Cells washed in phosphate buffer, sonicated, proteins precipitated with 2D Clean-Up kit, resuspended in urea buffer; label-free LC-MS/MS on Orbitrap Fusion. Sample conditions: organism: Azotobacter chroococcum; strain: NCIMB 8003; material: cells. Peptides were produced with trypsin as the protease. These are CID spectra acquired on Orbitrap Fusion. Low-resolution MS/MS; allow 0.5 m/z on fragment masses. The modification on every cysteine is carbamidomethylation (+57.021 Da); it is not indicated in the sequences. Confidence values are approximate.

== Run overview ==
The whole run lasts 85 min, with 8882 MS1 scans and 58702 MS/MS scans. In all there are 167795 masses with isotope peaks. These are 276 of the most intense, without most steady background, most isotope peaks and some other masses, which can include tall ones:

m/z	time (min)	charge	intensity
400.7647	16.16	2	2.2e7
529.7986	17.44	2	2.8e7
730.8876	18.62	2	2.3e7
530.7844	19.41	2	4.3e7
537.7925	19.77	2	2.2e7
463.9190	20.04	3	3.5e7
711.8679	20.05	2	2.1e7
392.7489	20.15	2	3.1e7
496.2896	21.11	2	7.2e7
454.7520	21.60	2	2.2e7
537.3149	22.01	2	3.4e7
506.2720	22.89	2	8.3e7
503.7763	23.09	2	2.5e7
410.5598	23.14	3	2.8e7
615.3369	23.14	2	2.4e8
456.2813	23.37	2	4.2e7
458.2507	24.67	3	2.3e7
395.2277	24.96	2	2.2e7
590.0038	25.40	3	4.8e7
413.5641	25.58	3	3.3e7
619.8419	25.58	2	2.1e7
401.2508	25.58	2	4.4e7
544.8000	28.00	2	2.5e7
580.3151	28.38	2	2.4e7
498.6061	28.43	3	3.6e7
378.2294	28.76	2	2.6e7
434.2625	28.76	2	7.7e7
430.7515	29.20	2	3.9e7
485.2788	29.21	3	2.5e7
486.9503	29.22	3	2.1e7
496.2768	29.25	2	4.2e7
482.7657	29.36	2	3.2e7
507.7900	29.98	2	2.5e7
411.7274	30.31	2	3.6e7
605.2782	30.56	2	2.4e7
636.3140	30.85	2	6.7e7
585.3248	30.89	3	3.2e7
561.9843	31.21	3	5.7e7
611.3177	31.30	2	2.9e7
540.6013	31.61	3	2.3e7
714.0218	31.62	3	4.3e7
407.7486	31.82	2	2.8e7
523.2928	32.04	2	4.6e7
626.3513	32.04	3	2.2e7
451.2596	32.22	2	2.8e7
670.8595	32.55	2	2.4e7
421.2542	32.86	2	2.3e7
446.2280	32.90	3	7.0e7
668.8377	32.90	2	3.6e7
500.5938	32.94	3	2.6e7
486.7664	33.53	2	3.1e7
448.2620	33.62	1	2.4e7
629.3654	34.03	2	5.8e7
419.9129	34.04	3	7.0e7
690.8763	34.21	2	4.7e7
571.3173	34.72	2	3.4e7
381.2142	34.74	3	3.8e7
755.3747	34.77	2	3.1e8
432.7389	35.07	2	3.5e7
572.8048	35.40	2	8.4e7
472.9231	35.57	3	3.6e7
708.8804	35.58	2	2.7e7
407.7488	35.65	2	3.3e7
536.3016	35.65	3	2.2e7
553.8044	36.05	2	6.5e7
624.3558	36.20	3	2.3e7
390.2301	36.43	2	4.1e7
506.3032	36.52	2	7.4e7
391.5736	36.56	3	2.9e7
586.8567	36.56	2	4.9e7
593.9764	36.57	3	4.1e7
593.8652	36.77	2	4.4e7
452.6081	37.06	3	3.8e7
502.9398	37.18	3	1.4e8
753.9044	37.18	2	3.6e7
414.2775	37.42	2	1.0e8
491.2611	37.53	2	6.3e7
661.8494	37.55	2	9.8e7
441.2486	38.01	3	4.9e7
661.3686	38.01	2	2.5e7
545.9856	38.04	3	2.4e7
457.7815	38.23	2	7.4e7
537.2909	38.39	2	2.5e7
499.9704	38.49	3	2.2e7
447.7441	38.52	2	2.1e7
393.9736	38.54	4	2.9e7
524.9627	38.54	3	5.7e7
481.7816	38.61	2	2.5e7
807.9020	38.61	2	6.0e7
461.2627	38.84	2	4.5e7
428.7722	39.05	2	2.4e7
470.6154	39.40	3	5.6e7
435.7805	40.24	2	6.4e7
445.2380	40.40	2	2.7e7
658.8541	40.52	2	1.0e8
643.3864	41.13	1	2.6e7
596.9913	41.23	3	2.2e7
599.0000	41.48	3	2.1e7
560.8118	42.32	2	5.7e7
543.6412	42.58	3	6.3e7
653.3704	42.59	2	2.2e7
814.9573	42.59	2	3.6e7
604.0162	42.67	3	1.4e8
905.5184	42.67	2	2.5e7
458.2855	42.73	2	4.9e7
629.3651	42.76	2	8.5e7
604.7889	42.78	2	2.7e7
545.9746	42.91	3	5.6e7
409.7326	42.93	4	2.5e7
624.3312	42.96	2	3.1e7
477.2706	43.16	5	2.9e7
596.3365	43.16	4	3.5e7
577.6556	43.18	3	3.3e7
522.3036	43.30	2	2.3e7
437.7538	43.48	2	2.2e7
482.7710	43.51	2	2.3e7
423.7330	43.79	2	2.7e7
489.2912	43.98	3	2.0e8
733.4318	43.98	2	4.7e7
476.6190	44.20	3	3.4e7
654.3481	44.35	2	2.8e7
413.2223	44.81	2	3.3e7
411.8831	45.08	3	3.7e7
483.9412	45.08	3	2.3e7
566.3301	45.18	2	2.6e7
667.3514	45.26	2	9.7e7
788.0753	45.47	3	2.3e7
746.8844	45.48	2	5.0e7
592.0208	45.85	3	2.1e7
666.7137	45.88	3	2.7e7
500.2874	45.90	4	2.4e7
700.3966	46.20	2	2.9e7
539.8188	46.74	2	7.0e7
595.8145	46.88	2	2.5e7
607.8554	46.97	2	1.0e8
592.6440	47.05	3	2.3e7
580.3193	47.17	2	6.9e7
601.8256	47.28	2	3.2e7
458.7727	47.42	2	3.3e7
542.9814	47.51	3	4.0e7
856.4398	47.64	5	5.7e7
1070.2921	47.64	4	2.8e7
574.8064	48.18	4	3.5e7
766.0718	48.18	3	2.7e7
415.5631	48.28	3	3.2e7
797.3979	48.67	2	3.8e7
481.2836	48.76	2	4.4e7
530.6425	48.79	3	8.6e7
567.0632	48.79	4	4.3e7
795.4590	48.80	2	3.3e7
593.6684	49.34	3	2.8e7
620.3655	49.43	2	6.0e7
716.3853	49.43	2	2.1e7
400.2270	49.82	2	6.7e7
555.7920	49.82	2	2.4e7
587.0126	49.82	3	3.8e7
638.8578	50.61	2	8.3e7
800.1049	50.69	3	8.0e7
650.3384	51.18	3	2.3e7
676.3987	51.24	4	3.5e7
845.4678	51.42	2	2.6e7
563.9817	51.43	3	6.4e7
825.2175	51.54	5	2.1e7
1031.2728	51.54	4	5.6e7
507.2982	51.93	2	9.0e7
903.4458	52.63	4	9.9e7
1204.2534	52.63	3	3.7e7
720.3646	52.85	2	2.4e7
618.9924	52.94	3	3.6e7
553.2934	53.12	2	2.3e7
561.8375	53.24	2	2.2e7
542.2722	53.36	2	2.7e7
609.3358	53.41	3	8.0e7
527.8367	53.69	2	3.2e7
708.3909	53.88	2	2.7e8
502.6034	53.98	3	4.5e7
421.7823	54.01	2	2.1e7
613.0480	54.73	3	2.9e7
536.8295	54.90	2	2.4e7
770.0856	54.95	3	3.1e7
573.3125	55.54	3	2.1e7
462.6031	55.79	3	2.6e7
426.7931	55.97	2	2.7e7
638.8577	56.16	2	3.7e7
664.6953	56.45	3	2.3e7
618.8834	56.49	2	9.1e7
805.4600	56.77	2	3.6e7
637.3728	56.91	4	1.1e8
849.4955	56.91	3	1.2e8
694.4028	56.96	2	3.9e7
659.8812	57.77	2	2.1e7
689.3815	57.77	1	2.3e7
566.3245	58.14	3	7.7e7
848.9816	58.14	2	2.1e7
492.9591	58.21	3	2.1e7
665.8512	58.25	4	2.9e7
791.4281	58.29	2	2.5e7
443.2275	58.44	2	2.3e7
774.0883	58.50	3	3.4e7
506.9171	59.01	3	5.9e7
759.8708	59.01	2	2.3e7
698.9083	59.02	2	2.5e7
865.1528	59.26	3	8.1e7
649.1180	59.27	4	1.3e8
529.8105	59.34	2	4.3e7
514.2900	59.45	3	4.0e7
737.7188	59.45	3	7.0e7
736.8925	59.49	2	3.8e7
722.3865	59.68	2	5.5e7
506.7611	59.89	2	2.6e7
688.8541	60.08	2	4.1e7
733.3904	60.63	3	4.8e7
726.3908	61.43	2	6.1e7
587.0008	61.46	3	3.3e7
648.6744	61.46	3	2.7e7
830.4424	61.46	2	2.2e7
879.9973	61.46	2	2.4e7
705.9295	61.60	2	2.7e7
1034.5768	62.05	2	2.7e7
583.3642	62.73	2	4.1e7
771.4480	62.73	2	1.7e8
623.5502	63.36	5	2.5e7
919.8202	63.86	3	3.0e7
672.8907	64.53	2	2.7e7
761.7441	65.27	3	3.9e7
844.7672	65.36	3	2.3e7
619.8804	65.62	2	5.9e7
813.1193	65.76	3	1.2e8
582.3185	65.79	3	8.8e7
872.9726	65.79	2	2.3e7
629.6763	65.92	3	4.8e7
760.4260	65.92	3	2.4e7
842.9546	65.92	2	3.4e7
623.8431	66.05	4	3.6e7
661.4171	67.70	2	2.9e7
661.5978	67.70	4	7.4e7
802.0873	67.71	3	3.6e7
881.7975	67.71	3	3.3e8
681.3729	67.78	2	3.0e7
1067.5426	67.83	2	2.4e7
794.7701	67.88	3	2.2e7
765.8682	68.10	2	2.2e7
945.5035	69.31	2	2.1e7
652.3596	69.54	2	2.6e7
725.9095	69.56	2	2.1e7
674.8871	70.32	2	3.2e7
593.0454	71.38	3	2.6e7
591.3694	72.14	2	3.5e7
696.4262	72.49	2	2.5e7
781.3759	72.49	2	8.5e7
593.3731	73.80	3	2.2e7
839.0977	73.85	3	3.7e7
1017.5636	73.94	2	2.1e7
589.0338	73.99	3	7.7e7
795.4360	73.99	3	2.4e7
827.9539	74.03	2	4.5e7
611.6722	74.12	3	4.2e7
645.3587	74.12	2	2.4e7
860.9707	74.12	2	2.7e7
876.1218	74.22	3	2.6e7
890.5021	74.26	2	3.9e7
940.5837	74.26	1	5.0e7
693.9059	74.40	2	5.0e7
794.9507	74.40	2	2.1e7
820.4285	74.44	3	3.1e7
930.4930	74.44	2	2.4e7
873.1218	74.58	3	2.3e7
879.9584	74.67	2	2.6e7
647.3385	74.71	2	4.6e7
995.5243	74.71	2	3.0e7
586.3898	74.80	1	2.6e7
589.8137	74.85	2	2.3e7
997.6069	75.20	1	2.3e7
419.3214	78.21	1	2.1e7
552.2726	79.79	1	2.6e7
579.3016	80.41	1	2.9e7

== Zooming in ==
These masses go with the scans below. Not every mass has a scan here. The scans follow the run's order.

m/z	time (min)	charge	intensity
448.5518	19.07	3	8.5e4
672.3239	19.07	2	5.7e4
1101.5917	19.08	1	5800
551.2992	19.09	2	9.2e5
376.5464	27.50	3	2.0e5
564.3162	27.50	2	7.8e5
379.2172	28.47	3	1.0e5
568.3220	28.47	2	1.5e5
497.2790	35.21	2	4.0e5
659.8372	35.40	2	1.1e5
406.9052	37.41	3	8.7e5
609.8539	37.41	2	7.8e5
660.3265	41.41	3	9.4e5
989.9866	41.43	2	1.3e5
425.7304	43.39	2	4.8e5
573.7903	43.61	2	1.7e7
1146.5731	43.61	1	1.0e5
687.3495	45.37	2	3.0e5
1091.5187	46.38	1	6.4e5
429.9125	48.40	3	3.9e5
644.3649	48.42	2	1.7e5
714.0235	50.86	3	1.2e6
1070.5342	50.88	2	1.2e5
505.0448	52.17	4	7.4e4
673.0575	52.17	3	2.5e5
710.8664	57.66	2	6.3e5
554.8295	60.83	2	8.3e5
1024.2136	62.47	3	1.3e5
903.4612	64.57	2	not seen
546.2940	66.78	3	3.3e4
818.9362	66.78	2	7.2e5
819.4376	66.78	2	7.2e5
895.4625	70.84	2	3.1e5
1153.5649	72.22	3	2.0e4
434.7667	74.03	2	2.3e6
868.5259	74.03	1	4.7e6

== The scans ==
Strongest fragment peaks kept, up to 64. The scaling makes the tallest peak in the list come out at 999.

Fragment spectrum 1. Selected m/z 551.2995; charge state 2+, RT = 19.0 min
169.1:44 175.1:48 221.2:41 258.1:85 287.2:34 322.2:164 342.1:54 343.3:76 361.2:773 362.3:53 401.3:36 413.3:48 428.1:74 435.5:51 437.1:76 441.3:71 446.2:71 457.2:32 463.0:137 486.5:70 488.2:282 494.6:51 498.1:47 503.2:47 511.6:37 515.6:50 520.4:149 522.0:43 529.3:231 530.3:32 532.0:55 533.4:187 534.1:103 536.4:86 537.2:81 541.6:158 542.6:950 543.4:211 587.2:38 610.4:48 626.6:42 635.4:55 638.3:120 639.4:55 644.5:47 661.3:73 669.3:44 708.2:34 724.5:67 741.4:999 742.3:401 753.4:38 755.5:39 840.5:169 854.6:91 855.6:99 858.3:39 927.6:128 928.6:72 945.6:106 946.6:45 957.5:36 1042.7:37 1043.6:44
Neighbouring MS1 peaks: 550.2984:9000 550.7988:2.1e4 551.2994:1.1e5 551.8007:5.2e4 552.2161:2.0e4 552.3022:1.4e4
What each peak is:
175.1	y1 +R
361.2	y3 +VS
661.3	y7
945.6	y10 +ANV
342.1	b3 +RAN
441.3	b4 +V
626.6	b7 +GGA
741.4	b8 +D
840.5	b9 +V
927.6	b10 +S
343.3	y3-H2O
529.3	y5-H2O
724.5	b8-NH3
413.3	a4
542.6	precursor-H2O^2
362.3	y3 isotope
742.3	b8 isotope
946.6	y10 isotope
Proposed peptide: RANVGGADVSR (confidence 95%)

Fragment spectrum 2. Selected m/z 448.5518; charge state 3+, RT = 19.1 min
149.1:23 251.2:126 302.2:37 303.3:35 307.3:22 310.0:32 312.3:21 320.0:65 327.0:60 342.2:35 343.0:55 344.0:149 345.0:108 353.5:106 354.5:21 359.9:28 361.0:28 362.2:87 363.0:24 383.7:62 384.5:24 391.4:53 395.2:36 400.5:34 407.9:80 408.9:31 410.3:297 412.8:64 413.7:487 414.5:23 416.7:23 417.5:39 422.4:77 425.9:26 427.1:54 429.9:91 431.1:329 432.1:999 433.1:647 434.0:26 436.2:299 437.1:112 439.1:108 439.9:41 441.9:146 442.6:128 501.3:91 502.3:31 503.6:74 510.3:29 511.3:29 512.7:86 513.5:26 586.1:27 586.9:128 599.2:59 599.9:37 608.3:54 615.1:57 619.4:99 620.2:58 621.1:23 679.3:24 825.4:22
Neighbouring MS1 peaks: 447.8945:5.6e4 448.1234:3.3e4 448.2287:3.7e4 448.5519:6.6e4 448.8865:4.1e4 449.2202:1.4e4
What each peak is:
501.3	y4
251.2	y4^2
512.7	y8^2
410.3	y10^3 +GF
353.5	b6^2
431.1	b4-H2O
442.6	precursor-H2O^3
502.3	y4 isotope
Proposed peptide: DGFEEKHPQEK (confidence 90%)

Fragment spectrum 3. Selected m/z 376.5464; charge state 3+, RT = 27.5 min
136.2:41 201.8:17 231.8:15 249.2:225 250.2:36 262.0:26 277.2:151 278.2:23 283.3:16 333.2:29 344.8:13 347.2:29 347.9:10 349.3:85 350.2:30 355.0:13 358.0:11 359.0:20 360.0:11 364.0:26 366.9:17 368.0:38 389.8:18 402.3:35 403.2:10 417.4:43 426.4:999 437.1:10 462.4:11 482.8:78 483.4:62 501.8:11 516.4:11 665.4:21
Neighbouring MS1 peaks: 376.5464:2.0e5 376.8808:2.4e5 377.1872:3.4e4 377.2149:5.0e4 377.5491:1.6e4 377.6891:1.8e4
What each peak is:
402.3	y4
347.2	y6^2 +KY
426.4	y8^2 +GT
277.2	b2 +YL
364.0	b6^2
249.2	a2
403.2	y4 isotope
Proposed peptide: YLGTKYPGTK (confidence 99%)

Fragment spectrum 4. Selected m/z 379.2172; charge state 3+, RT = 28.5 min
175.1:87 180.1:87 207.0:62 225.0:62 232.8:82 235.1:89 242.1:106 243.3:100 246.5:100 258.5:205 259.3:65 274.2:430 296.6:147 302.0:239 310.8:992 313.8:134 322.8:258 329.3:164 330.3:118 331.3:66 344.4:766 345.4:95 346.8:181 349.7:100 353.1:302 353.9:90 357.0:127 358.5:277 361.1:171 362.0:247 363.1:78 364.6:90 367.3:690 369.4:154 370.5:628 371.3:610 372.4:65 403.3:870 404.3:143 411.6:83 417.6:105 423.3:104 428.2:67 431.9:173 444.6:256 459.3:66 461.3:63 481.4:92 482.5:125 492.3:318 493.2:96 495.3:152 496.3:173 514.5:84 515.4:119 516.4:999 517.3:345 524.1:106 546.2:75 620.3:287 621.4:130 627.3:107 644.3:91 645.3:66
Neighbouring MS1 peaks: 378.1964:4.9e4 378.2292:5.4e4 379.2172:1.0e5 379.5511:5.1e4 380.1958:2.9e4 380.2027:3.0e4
What each peak is:
175.1	y1 +R
274.2	y2 +V
403.3	y3 +E
516.4	y4 +L
644.3	y5 +Q
322.8	y5^2
492.3	b4
620.3	b5 +Q
310.8	b5^2
367.3	b6^2 +L
431.9	b7^2 +E
481.4	b8^2 +V
404.3	y3 isotope
493.2	b4 isotope
517.3	y4 isotope
621.4	b5 isotope
Proposed peptide: YRTAQLEVR (confidence 99%)

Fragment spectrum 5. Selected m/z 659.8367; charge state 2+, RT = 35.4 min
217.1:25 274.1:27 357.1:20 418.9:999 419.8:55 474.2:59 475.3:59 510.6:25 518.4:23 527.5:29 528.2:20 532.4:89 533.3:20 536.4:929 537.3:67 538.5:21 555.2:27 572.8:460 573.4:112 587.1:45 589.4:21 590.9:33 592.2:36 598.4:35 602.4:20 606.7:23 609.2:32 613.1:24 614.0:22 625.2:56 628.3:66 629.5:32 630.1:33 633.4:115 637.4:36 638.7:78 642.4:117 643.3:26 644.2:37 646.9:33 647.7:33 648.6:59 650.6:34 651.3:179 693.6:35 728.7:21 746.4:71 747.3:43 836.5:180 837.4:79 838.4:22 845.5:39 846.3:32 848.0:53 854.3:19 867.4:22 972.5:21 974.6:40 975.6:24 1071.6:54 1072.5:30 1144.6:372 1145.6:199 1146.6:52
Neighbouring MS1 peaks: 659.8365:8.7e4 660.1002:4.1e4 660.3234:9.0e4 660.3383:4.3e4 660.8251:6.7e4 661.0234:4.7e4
What each peak is:
475.3	y5
532.4	y6 +G
633.4	y7 +T
746.4	y8 +L
845.5	y9 +V
974.6	y10 +E
217.1	b2 +SE
274.1	b3 +G
474.2	b5 +AE
573.4	b6 +V
972.5	b11
555.2	b6-H2O
1144.6	a13
533.3	y6 isotope
747.3	y8 isotope
975.6	y10 isotope
Proposed peptide: SEGAEVLTGGAAEK (confidence 90%)

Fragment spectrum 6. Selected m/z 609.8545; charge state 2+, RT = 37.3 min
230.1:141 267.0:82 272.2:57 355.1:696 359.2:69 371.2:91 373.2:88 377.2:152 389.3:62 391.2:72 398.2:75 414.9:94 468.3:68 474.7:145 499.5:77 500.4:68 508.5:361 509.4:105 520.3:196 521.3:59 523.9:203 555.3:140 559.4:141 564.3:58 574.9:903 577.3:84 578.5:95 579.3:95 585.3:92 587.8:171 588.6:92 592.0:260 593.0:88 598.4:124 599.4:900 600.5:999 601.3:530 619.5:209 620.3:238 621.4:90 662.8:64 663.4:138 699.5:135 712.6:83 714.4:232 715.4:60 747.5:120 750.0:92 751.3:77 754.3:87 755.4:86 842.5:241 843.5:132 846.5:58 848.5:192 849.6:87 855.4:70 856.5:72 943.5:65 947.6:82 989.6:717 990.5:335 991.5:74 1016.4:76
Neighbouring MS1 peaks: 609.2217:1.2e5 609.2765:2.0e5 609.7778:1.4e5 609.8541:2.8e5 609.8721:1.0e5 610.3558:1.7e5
What each peak is:
389.3	y3 +ITR
599.4	y5 +PI
714.4	y6 +D
842.5	y7 +Q
989.6	y8 +F
559.4	y9^2 +K
230.1	b2 +TK
377.2	b3 +F
620.3	b5 +QD
943.5	b8 +PII
359.2	b3-H2O
699.5	b6-H2O
600.5	precursor-H2O^2
621.4	b5 isotope
715.4	y6 isotope
843.5	y7 isotope
990.5	y8 isotope
Proposed peptide: TKFQDPIITR (confidence 99%)

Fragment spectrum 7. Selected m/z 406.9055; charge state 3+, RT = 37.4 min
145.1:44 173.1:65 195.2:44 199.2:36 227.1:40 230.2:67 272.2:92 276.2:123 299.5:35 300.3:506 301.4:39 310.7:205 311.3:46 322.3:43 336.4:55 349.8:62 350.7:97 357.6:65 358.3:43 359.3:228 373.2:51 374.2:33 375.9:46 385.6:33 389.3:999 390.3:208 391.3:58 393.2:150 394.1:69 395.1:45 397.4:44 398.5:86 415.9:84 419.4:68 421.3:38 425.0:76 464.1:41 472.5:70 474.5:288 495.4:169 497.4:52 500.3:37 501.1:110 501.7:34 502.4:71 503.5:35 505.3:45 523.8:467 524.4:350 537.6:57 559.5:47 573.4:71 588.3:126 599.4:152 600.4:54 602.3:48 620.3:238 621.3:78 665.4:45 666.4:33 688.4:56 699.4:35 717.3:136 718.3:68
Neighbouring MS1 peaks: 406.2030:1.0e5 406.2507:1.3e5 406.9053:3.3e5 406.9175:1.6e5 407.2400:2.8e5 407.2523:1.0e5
Same neutral mass as scan 6, in a different charge state and at about the same time. The peaks in common include scan 6's b2, b5, y3, y5 and y9^2.
What each peak is:
276.2	y2 +TR
389.3	y3 +I
502.4	y4 +I
599.4	y5 +P
300.3	y5^2
495.4	y8^2 +FQD
559.5	y9^2 +K
230.2	b2 +TK
505.3	b4 +FQ
620.3	b5 +D
310.7	b5^2
717.3	b6 +P
415.9	b7^2 +I
602.3	b5-H2O
359.3	b6^2 or b3-H2O
390.3	y3 isotope
600.4	y5 isotope
621.3	b5 isotope
718.3	b6 isotope
Proposed peptide: TKFQDPIITR (confidence 99%)

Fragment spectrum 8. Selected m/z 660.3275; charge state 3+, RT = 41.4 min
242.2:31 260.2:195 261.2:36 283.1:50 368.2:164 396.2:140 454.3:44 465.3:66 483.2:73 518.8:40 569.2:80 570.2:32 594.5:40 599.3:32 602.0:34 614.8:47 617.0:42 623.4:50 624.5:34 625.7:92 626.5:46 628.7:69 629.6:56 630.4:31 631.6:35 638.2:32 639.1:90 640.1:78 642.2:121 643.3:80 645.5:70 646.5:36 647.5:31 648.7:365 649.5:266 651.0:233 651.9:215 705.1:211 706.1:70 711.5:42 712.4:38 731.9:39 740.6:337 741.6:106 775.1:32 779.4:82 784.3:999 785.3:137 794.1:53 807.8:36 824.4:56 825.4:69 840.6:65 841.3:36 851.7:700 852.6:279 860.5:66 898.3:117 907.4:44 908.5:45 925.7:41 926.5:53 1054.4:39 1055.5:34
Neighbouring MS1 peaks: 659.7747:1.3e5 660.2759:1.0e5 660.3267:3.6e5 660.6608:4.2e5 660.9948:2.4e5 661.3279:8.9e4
What each peak is:
260.2	y2 +IK
779.4	y6
907.4	y7 +K
569.2	y9^2 +TE
625.7	y10^2 +L
705.1	y12^2 +SA
740.6	y13^2 +A
784.3	y14^2 +S
840.6	y15^2 +L
242.2	y2-H2O
283.1	b4-NH3
396.2	b5-NH3
483.2	b6-NH3
851.7	b17-H2O^2 or b17-NH3^2
Proposed peptide: QGGGLSASALTEKDCEDIK (confidence 99%)

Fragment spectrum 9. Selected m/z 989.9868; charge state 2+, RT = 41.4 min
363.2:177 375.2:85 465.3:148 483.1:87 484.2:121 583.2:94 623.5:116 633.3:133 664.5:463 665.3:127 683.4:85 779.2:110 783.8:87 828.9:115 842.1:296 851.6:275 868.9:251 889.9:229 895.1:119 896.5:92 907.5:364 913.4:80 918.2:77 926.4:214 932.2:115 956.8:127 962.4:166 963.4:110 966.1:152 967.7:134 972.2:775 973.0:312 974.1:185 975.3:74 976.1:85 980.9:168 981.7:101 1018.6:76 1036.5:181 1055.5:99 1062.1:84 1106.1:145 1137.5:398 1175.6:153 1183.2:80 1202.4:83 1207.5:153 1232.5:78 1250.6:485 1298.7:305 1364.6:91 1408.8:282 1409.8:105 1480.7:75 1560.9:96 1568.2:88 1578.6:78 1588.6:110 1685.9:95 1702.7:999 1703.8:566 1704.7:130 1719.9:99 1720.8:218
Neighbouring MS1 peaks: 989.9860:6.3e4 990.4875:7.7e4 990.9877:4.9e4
What each peak is:
375.2	y3 +DIK
664.5	y5 +CE
779.2	y6 +D
907.5	y7 +K
1036.5	y8 +E
1137.5	y9 +T
1250.6	y10 +L
1408.8	y12 +SA
868.9	y16^2
1018.6	y8-H2O
1232.5	y10-H2O
483.1	b6-NH3
1055.5	b12-NH3
1298.7	b14-NH3
1702.7	b17-NH3
926.4	b11-NH3 or y18^2
1719.9	b17 or y16-NH3
980.9	precursor-H2O^2
1409.8	y12 isotope
1703.8	b17-NH3 isotope
Proposed peptide: QGGGLSASALTEKDCEDIK (confidence 99%)

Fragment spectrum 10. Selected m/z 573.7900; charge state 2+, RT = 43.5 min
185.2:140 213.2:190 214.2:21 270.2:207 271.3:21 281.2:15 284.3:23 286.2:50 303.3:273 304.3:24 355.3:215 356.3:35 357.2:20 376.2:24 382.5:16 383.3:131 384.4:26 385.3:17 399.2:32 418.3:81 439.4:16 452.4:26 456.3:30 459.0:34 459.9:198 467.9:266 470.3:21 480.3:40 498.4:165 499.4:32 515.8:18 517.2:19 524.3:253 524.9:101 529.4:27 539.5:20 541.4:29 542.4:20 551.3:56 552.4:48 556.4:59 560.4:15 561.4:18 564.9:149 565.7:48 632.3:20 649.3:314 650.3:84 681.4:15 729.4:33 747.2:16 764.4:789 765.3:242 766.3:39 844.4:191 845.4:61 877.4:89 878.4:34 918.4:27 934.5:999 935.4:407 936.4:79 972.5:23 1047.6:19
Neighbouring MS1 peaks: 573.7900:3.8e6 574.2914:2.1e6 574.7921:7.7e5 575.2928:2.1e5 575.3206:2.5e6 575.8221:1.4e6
What each peak is:
303.3	y2 +QR
418.3	y3 +D
649.3	y5 +AC
764.4	y6 +D
877.4	y7 +L
934.5	y8 +G
467.9	y8^2
524.3	y9^2 +L
213.2	b2 +VL
270.2	b3 +G
383.3	b4 +L
498.4	b5 +D
729.4	b7 +AC
844.4	b8 +D
972.5	b9 +Q
286.2	y2-NH3
480.3	b5-H2O
551.3	b6-H2O
185.2	a2
355.3	a4
470.3	a5
541.4	a6
564.9	precursor-H2O^2
384.4	b4 isotope
499.4	b5 isotope
650.3	y5 isotope
765.3	y6 isotope
845.4	b8 isotope
878.4	y7 isotope
935.4	y8 isotope
Proposed peptide: VLGLDACDQR (confidence 99%)

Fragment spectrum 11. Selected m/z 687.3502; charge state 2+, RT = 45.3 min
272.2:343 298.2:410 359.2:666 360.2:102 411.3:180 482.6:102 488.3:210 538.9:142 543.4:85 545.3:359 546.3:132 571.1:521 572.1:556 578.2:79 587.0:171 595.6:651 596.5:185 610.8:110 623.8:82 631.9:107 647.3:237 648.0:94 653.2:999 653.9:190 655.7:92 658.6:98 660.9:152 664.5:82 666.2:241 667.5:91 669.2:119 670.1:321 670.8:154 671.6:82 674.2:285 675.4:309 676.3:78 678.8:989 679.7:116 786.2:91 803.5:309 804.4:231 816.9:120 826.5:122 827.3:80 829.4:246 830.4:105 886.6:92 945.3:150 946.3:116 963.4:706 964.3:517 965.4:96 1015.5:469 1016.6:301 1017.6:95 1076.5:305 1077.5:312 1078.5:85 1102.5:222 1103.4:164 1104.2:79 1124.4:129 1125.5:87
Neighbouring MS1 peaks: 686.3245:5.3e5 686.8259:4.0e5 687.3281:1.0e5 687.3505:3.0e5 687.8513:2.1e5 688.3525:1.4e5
What each peak is:
272.2	y2 +PR
359.2	y3 +S
488.3	y4 +E
545.3	y5 +G
674.2	y6 +E
803.5	y7 +E
963.4	y8 +C
1076.5	y9 +L
538.9	y9^2
595.6	y10^2 +L
298.2	b3 +AIL
411.3	b4 +L
829.4	b7 +CEE
886.6	b8 +G
1015.5	b9 +E
1102.5	b10 +S
543.4	a5
360.2	y3 isotope
546.3	y5 isotope
830.4	b7 isotope
964.3	y8 isotope
1016.6	b9 isotope
1103.4	b10 isotope
Proposed peptide: AILLCEEGESPR (confidence 99%)

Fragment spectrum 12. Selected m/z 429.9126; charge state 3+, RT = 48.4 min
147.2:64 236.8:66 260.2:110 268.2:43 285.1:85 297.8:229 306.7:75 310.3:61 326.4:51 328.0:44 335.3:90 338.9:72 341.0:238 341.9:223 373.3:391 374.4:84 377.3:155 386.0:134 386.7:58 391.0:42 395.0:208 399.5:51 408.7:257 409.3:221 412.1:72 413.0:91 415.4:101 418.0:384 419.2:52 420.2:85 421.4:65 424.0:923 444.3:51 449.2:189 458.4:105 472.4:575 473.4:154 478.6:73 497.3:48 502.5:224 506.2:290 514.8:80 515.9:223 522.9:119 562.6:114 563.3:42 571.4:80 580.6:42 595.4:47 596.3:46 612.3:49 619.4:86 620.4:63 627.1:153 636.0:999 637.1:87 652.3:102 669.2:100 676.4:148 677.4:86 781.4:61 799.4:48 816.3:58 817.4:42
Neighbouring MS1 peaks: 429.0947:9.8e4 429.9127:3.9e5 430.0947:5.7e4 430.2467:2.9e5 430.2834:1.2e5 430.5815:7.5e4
What each peak is:
147.2	y1 +K
260.2	y2 +L
373.3	y3 +L
472.4	y4 +V
236.8	y4^2
619.4	y5 +F
310.3	y5^2
676.4	y6 +G
338.9	y6^2
502.5	y9^2 +PDD
580.6	y10^2 +R
285.1	b2 +QR
497.3	b4 +PD
612.3	b5 +D
306.7	b5^2
669.2	b6 +G
335.3	b6^2
816.3	b7 +F
408.7	b7^2
458.4	b8^2 +V
514.8	b9^2 +L
268.2	b2-NH3
297.8	b5-H2O^2
449.2	b8-H2O^2
424.0	precursor-H2O^3
374.4	y3 isotope
473.4	y4 isotope
677.4	y6 isotope
Proposed peptide: QRPDDGFVLLK (confidence 99%)

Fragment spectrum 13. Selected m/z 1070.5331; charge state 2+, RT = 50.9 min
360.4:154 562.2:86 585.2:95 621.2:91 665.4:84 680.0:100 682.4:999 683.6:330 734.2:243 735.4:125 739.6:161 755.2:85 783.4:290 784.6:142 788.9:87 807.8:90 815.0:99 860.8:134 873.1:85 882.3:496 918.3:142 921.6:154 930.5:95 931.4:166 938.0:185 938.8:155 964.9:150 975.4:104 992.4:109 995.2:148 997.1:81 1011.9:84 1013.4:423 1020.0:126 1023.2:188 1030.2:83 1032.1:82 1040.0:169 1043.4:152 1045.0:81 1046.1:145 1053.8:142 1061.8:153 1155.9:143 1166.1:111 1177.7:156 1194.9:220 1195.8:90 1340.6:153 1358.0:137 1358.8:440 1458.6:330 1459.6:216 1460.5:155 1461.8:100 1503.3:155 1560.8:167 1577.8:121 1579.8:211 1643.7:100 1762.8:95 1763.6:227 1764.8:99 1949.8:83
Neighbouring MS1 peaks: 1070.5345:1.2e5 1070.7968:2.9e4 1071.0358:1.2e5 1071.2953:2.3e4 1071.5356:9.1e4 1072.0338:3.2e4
What each peak is:
585.2	y5
682.4	y6 +P
1577.8	y13
1762.8	y15 +GQ
882.3	y15^2
1020.0	y17^2 +YI
783.4	b7
1458.6	b12
665.4	y6-NH3
873.1	y15-H2O^2
1043.4	b9-NH3
1340.6	b11-NH3
1061.8	precursor-H2O^2
683.6	y6 isotope
1459.6	b12 isotope
Proposed peptide: TYIGQGYYNCHTPSPILR (confidence 99%)

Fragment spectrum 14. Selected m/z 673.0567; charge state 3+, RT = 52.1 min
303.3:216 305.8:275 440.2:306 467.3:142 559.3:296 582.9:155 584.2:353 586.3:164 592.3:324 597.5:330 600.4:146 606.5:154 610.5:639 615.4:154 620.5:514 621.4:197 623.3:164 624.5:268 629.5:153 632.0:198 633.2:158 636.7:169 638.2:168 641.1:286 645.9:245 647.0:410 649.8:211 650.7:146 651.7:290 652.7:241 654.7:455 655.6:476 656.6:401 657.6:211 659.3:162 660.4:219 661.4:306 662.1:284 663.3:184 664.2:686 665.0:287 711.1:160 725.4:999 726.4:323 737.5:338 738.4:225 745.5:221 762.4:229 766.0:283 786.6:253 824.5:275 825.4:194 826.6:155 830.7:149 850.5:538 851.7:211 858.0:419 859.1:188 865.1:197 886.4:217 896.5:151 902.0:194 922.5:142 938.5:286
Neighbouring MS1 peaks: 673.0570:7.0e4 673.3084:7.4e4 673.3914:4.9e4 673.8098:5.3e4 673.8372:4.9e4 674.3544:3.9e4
What each peak is:
303.3	y2 +QR
440.2	y3 +H
610.5	y5 +GL
725.4	y6 +D
824.5	y7 +V
938.5	y8 +N
584.2	y10^2 +TQ
641.1	y11^2 +I
624.5	b6
737.5	b7 +L
850.5	b8 +I
597.5	b11^2 +TQN
647.0	b12^2 +V
858.0	b16^2
592.3	y5-H2O
726.4	y6 isotope
851.7	b8 isotope
Proposed peptide: RLPGVTLITQNVDGLHQR (confidence 99%)

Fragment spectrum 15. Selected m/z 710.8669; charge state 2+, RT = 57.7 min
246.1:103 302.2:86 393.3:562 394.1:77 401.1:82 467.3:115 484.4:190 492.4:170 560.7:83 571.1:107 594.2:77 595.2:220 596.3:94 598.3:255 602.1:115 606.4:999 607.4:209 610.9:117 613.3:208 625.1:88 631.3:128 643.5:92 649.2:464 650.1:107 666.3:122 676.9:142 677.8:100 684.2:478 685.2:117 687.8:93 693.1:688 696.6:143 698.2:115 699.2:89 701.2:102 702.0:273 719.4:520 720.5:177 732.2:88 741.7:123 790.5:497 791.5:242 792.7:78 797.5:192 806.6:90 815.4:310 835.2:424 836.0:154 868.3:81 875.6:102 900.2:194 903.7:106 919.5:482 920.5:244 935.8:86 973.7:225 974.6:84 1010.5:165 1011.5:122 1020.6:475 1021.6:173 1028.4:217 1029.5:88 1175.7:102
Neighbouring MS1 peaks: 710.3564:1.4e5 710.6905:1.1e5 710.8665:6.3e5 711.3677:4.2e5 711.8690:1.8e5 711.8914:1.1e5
What each peak is:
246.1	y2 +AR
393.3	y3 +F
492.4	y4 +V
606.4	y5 +N
719.4	y6 +I
790.5	y7 +A
919.5	y8 +E
1020.6	y9 +T
610.9	y11^2 +AE
401.1	b4
631.3	b6 +TE
815.4	b8 +AI
1028.4	b10 +NV
1175.7	b11 +F
613.3	b6-H2O
797.5	b8-H2O
1010.5	b10-H2O
702.0	precursor-H2O^2
394.1	y3 isotope
607.4	y5 isotope
720.5	y6 isotope
791.5	y7 isotope
920.5	y8 isotope
1021.6	y9 isotope
1029.5	b10 isotope
Proposed peptide: EAAETEAINVFAR (confidence 99%)

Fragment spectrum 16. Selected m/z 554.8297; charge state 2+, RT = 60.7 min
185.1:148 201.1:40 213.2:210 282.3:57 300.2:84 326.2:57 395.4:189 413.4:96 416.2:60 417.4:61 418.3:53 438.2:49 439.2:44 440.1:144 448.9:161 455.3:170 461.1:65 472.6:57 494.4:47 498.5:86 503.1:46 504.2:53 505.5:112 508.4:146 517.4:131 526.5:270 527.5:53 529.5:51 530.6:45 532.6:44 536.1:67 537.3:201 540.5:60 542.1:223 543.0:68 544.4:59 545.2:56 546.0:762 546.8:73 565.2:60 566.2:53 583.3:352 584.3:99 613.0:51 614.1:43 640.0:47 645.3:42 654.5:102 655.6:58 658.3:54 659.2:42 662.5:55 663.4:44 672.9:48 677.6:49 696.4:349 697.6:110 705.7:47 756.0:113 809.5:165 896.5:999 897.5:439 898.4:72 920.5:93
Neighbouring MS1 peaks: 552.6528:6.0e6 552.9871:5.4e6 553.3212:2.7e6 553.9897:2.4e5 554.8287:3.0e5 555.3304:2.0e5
What each peak is:
326.2	y3 +HLG
455.3	y4 +E
583.3	y5 +Q
696.4	y6 +L
809.5	y7 +L
896.5	y8 +S
448.9	y8^2
505.5	y9^2 +L
213.2	b2 +VL
300.2	b3 +S
413.4	b4 +L
526.5	b5 +L
654.5	b6 +Q
920.5	b8 +EH
517.4	b9^2 +L
282.3	b3-H2O
395.4	b4-H2O
508.4	b5-H2O
185.1	a2
498.5	a5
546.0	precursor-H2O^2
527.5	b5 isotope
584.3	y5 isotope
655.6	b6 isotope
697.6	y6 isotope
897.5	y8 isotope
Proposed peptide: VLSLLQEHLG (confidence 99%)

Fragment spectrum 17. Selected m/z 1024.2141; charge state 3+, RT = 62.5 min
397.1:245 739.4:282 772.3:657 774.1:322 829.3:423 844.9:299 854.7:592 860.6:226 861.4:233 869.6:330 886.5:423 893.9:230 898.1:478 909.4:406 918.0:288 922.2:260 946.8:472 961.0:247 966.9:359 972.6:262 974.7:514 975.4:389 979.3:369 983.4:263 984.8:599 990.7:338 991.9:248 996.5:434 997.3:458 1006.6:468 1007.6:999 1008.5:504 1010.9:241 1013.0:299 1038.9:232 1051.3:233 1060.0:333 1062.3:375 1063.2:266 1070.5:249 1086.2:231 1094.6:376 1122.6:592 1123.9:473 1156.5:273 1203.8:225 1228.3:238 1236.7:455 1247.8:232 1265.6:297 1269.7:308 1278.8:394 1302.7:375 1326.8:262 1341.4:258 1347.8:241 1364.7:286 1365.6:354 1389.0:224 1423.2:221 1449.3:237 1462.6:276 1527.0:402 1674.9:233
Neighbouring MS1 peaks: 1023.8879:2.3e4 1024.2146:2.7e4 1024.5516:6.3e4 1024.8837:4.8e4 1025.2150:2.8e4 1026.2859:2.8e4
What each peak is:
1007.6	y9
1122.6	y10 +D
1527.0	y13 +YQI
1341.4	y24^2
860.6	b8
1302.7	b12
772.3	b14^2 +QL
918.0	b16^2 +YQ
974.7	b17^2 +I
1123.9	b20^2 +DPS
1462.6	b26^2
975.4	b26^3
1203.8	y21-H2O^2
1156.5	b11-H2O
844.9	b15-H2O^2
1008.5	y9 isotope
Proposed peptide: LFKEGADVKEGQQLYQIDPSVYEATLK with an M+1 precursor (confidence 90%)

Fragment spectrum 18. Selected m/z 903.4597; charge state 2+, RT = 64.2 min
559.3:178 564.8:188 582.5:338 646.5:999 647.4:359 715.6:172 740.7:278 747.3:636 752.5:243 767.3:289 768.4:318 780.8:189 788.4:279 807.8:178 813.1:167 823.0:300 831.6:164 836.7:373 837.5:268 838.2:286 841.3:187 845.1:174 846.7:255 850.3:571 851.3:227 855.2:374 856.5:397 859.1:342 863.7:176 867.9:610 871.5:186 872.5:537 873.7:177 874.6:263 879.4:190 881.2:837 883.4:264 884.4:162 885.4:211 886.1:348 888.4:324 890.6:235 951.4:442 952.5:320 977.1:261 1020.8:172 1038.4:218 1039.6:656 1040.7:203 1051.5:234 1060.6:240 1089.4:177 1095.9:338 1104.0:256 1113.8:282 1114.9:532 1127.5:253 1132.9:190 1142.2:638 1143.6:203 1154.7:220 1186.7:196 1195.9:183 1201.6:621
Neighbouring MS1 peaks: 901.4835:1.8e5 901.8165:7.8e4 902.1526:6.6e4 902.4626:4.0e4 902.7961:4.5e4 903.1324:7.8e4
What each peak is:
747.3	y6
951.4	y8 +GF
1038.4	y9 +S
1201.6	y10 +Y
768.4	b7
952.5	y8 isotope
Proposed peptide: GLTYGIYSGFTPM[Oxidation]QVR (confidence 90%)

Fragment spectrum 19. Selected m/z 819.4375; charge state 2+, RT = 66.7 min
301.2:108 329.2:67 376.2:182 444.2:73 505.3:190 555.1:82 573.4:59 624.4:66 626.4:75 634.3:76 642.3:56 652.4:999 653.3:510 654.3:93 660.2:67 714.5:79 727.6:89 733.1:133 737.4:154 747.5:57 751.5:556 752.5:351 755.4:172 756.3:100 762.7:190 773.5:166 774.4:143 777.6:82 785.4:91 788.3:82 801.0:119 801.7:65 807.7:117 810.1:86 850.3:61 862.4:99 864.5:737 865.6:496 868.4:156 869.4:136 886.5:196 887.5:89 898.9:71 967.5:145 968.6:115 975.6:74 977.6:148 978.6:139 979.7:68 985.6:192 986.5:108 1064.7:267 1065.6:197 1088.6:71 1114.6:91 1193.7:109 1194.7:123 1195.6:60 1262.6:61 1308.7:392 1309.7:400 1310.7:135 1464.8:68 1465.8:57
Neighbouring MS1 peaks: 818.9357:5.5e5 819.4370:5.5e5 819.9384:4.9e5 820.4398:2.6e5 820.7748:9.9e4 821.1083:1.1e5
What each peak is:
376.2	y4
505.3	y5 +E
652.4	y6 +F
751.5	y7 +V
864.5	y8 +L
977.6	y9 +I
1064.7	y10 +S
1193.7	y11 +E
1308.7	y12 +D
1464.8	y14 +GV
733.1	y14^2
329.2	b4
444.2	b5 +D
573.4	b6 +E
660.2	b7 +S
773.5	b8 +I
886.5	b9 +L
985.6	b10 +V
634.3	y6-H2O
555.1	b6-H2O
642.3	b7-H2O
755.4	b8-H2O
868.4	b9-H2O
967.5	b10-H2O
1114.6	b11-H2O
301.2	a4 or y3-H2O
810.1	precursor-H2O^2
653.3	y6 isotope
752.5	y7 isotope
756.3	b8-H2O isotope
865.6	y8 isotope
887.5	b9 isotope
986.5	b10 isotope
1065.6	y10 isotope
1309.7	y12 isotope
1465.8	y14 isotope
Proposed peptide: TAGVDESILVFEGTAK with an M+1 precursor (confidence 99%)

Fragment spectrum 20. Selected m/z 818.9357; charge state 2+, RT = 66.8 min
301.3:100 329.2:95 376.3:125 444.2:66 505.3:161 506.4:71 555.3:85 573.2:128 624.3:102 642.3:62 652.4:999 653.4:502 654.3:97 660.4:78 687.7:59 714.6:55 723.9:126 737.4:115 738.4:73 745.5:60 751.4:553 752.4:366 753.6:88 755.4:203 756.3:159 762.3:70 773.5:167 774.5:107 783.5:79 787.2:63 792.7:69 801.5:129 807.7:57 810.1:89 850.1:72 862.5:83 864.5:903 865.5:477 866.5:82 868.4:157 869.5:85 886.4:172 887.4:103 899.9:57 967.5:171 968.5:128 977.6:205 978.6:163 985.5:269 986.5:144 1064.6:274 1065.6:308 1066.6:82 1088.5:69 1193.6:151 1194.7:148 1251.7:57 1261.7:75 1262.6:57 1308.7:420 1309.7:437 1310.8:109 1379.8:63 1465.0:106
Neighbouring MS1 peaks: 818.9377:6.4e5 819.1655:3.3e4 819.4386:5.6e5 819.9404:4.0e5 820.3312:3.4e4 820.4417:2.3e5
What each peak is:
376.3	y4
505.3	y5 +E
652.4	y6 +F
751.4	y7 +V
864.5	y8 +L
977.6	y9 +I
1064.6	y10 +S
1193.6	y11 +E
1308.7	y12 +D
329.2	b4
444.2	b5 +D
573.2	b6 +E
660.4	b7 +S
773.5	b8 +I
886.4	b9 +L
985.5	b10 +V
1261.7	b12 +FE
723.9	y14-H2O^2
555.3	b6-H2O
642.3	b7-H2O
755.4	b8-H2O
868.4	b9-H2O
967.5	b10-H2O
301.3	a4 or y3-H2O
810.1	precursor-H2O^2
506.4	y5 isotope
653.4	y6 isotope
774.5	b8 isotope
865.5	y8 isotope
869.5	b9-H2O isotope
887.4	b9 isotope
968.5	b10-H2O isotope
978.6	y9 isotope
986.5	b10 isotope
1262.6	b12 isotope
Proposed peptide: TAGVDESILVFEGTAK (confidence 99%)

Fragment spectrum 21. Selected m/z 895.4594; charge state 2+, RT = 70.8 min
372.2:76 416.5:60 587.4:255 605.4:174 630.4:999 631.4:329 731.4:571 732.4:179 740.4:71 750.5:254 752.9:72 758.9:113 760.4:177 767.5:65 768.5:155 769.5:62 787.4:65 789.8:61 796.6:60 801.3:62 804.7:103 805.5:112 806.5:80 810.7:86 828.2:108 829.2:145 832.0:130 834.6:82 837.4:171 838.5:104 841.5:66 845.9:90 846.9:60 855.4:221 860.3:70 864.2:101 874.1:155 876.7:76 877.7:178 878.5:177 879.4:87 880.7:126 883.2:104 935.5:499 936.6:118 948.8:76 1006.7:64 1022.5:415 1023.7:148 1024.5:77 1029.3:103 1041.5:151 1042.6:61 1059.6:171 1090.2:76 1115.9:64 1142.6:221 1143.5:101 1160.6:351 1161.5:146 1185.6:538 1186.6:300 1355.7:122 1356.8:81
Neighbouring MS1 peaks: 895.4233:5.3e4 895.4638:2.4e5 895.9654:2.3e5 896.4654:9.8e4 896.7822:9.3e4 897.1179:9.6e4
Compared with scan 18, the neutral mass is about 16.00 Da lighter. Recurring here: that scan's b7. Moved by the same mass: scan 18's y6 to 731.4, y8 to 935.5, y9 to 1022.5, y10 to 1185.6.
What each peak is:
630.4	y5
731.4	y6 +T
878.5	y7 +F
935.5	y8 +G
1022.5	y9 +S
1185.6	y10 +Y
1355.7	y12 +GI
810.7	y14^2 +TY
605.4	b6
768.5	b7 +Y
855.4	b8 +S
1059.6	b10 +GF
1160.6	b11 +T
587.4	b6-H2O
837.4	b8-H2O
1041.5	b10-H2O
1142.6	b11-H2O
740.4	a7
631.4	y5 isotope
732.4	y6 isotope
769.5	b7 isotope
838.5	b8-H2O isotope
879.4	y7 isotope
936.6	y8 isotope
1023.7	y9 isotope
1042.6	b10-H2O isotope
1143.5	b11-H2O isotope
1161.5	b11 isotope
1186.6	y10 isotope
1356.8	y12 isotope
Proposed peptide: GLTYGIYSGFTPMQVR (confidence 99%)

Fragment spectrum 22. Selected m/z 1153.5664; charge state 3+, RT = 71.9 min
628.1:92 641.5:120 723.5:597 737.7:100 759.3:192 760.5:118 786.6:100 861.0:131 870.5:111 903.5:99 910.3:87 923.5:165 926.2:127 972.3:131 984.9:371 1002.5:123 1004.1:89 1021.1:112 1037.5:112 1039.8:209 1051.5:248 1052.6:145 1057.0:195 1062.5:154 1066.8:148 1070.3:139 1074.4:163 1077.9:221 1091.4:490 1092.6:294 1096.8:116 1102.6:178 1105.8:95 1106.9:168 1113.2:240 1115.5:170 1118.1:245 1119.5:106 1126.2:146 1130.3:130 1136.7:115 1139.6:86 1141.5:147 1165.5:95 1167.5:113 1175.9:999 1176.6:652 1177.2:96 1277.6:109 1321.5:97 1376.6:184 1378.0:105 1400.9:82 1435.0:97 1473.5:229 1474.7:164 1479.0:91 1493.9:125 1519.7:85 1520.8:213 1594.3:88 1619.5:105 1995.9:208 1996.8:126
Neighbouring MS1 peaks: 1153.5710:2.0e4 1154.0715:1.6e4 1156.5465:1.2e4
What each peak is:
1106.9	y11
903.5	y19^2
1126.2	y24^2
1037.5	b10
1321.5	b14
1091.4	b23^2
1176.6	b25^2 +IG
1378.0	b30^2
1119.5	b11-NH3
1167.5	b25-H2O^2
Proposed peptide: N[Deamidated]IAYGEADAMVAGGAEMAACGLGIGGFGAARALSTR with an M+1 precursor (confidence 25%)

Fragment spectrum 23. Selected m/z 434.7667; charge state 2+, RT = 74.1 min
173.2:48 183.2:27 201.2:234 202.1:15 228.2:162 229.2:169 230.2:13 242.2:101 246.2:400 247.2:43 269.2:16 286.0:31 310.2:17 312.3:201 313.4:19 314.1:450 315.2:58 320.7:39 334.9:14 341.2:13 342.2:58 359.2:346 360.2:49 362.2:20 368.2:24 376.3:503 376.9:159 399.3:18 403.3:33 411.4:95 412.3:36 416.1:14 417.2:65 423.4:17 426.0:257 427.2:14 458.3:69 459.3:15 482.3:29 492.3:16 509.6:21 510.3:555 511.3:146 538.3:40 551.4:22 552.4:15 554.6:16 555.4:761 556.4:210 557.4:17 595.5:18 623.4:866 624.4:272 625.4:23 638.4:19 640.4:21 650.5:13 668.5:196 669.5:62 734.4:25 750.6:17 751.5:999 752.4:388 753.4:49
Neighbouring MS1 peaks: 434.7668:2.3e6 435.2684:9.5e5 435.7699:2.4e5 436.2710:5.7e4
What each peak is:
246.2	y2 +QV
359.2	y3 +L
458.3	y4 +V
555.4	y5 +P
668.5	y6 +L
201.2	b2 +AE
314.1	b3 +L
510.3	b5 +PV
623.4	b6 +L
751.5	b7 +Q
228.2	y2-H2O
229.2	y2-NH3
342.2	y3-NH3
538.3	y5-NH3
183.2	b2-H2O
734.4	b7-NH3
173.2	a2
482.3	a5
426.0	precursor-H2O^2
360.2	y3 isotope
459.3	y4 isotope
511.3	b5 isotope
556.4	y5 isotope
624.4	b6 isotope
669.5	y6 isotope
752.4	b7 isotope
Proposed peptide: AELPVLQV (confidence 99%)

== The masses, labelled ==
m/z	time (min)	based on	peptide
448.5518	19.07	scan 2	DGFEEKHPQEK
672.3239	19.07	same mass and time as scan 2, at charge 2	DGFEEKHPQEK
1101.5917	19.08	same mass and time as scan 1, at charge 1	RANVGGADVSR
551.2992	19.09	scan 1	RANVGGADVSR
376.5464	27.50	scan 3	YLGTKYPGTK
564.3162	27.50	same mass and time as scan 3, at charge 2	YLGTKYPGTK
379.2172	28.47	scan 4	YRTAQLEVR
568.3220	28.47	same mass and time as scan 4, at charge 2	YRTAQLEVR
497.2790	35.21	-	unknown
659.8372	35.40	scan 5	SEGAEVLTGGAAEK
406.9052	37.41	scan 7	TKFQDPIITR
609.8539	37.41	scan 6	TKFQDPIITR
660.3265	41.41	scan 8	QGGGLSASALTEKDCEDIK
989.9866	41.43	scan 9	QGGGLSASALTEKDCEDIK
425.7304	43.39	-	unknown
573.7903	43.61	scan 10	VLGLDACDQR
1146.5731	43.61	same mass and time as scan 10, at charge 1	VLGLDACDQR
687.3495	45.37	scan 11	AILLCEEGESPR
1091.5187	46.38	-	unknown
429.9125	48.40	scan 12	QRPDDGFVLLK
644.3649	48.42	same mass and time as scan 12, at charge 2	QRPDDGFVLLK
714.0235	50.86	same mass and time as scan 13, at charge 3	TYIGQGYYNCHTPSPILR
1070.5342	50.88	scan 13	TYIGQGYYNCHTPSPILR
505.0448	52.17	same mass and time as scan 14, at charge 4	RLPGVTLITQNVDGLHQR
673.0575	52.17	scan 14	RLPGVTLITQNVDGLHQR
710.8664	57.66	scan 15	EAAETEAINVFAR
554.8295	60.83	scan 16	VLSLLQEHLG
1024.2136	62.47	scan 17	LFKEGADVKEGQQLYQIDPSVYEATLK with an M+1 precursor
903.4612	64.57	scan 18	GLTYGIYSGFTPM[Oxidation]QVR
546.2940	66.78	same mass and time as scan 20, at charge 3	TAGVDESILVFEGTAK
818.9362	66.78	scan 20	TAGVDESILVFEGTAK
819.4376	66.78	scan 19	TAGVDESILVFEGTAK with an M+1 precursor
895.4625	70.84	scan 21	GLTYGIYSGFTPMQVR
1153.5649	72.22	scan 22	N[Deamidated]IAYGEADAMVAGGAEMAACGLGIGGFGAARALSTR with an M+1 precursor (only a guess)
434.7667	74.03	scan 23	AELPVLQV
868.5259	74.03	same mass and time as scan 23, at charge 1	AELPVLQV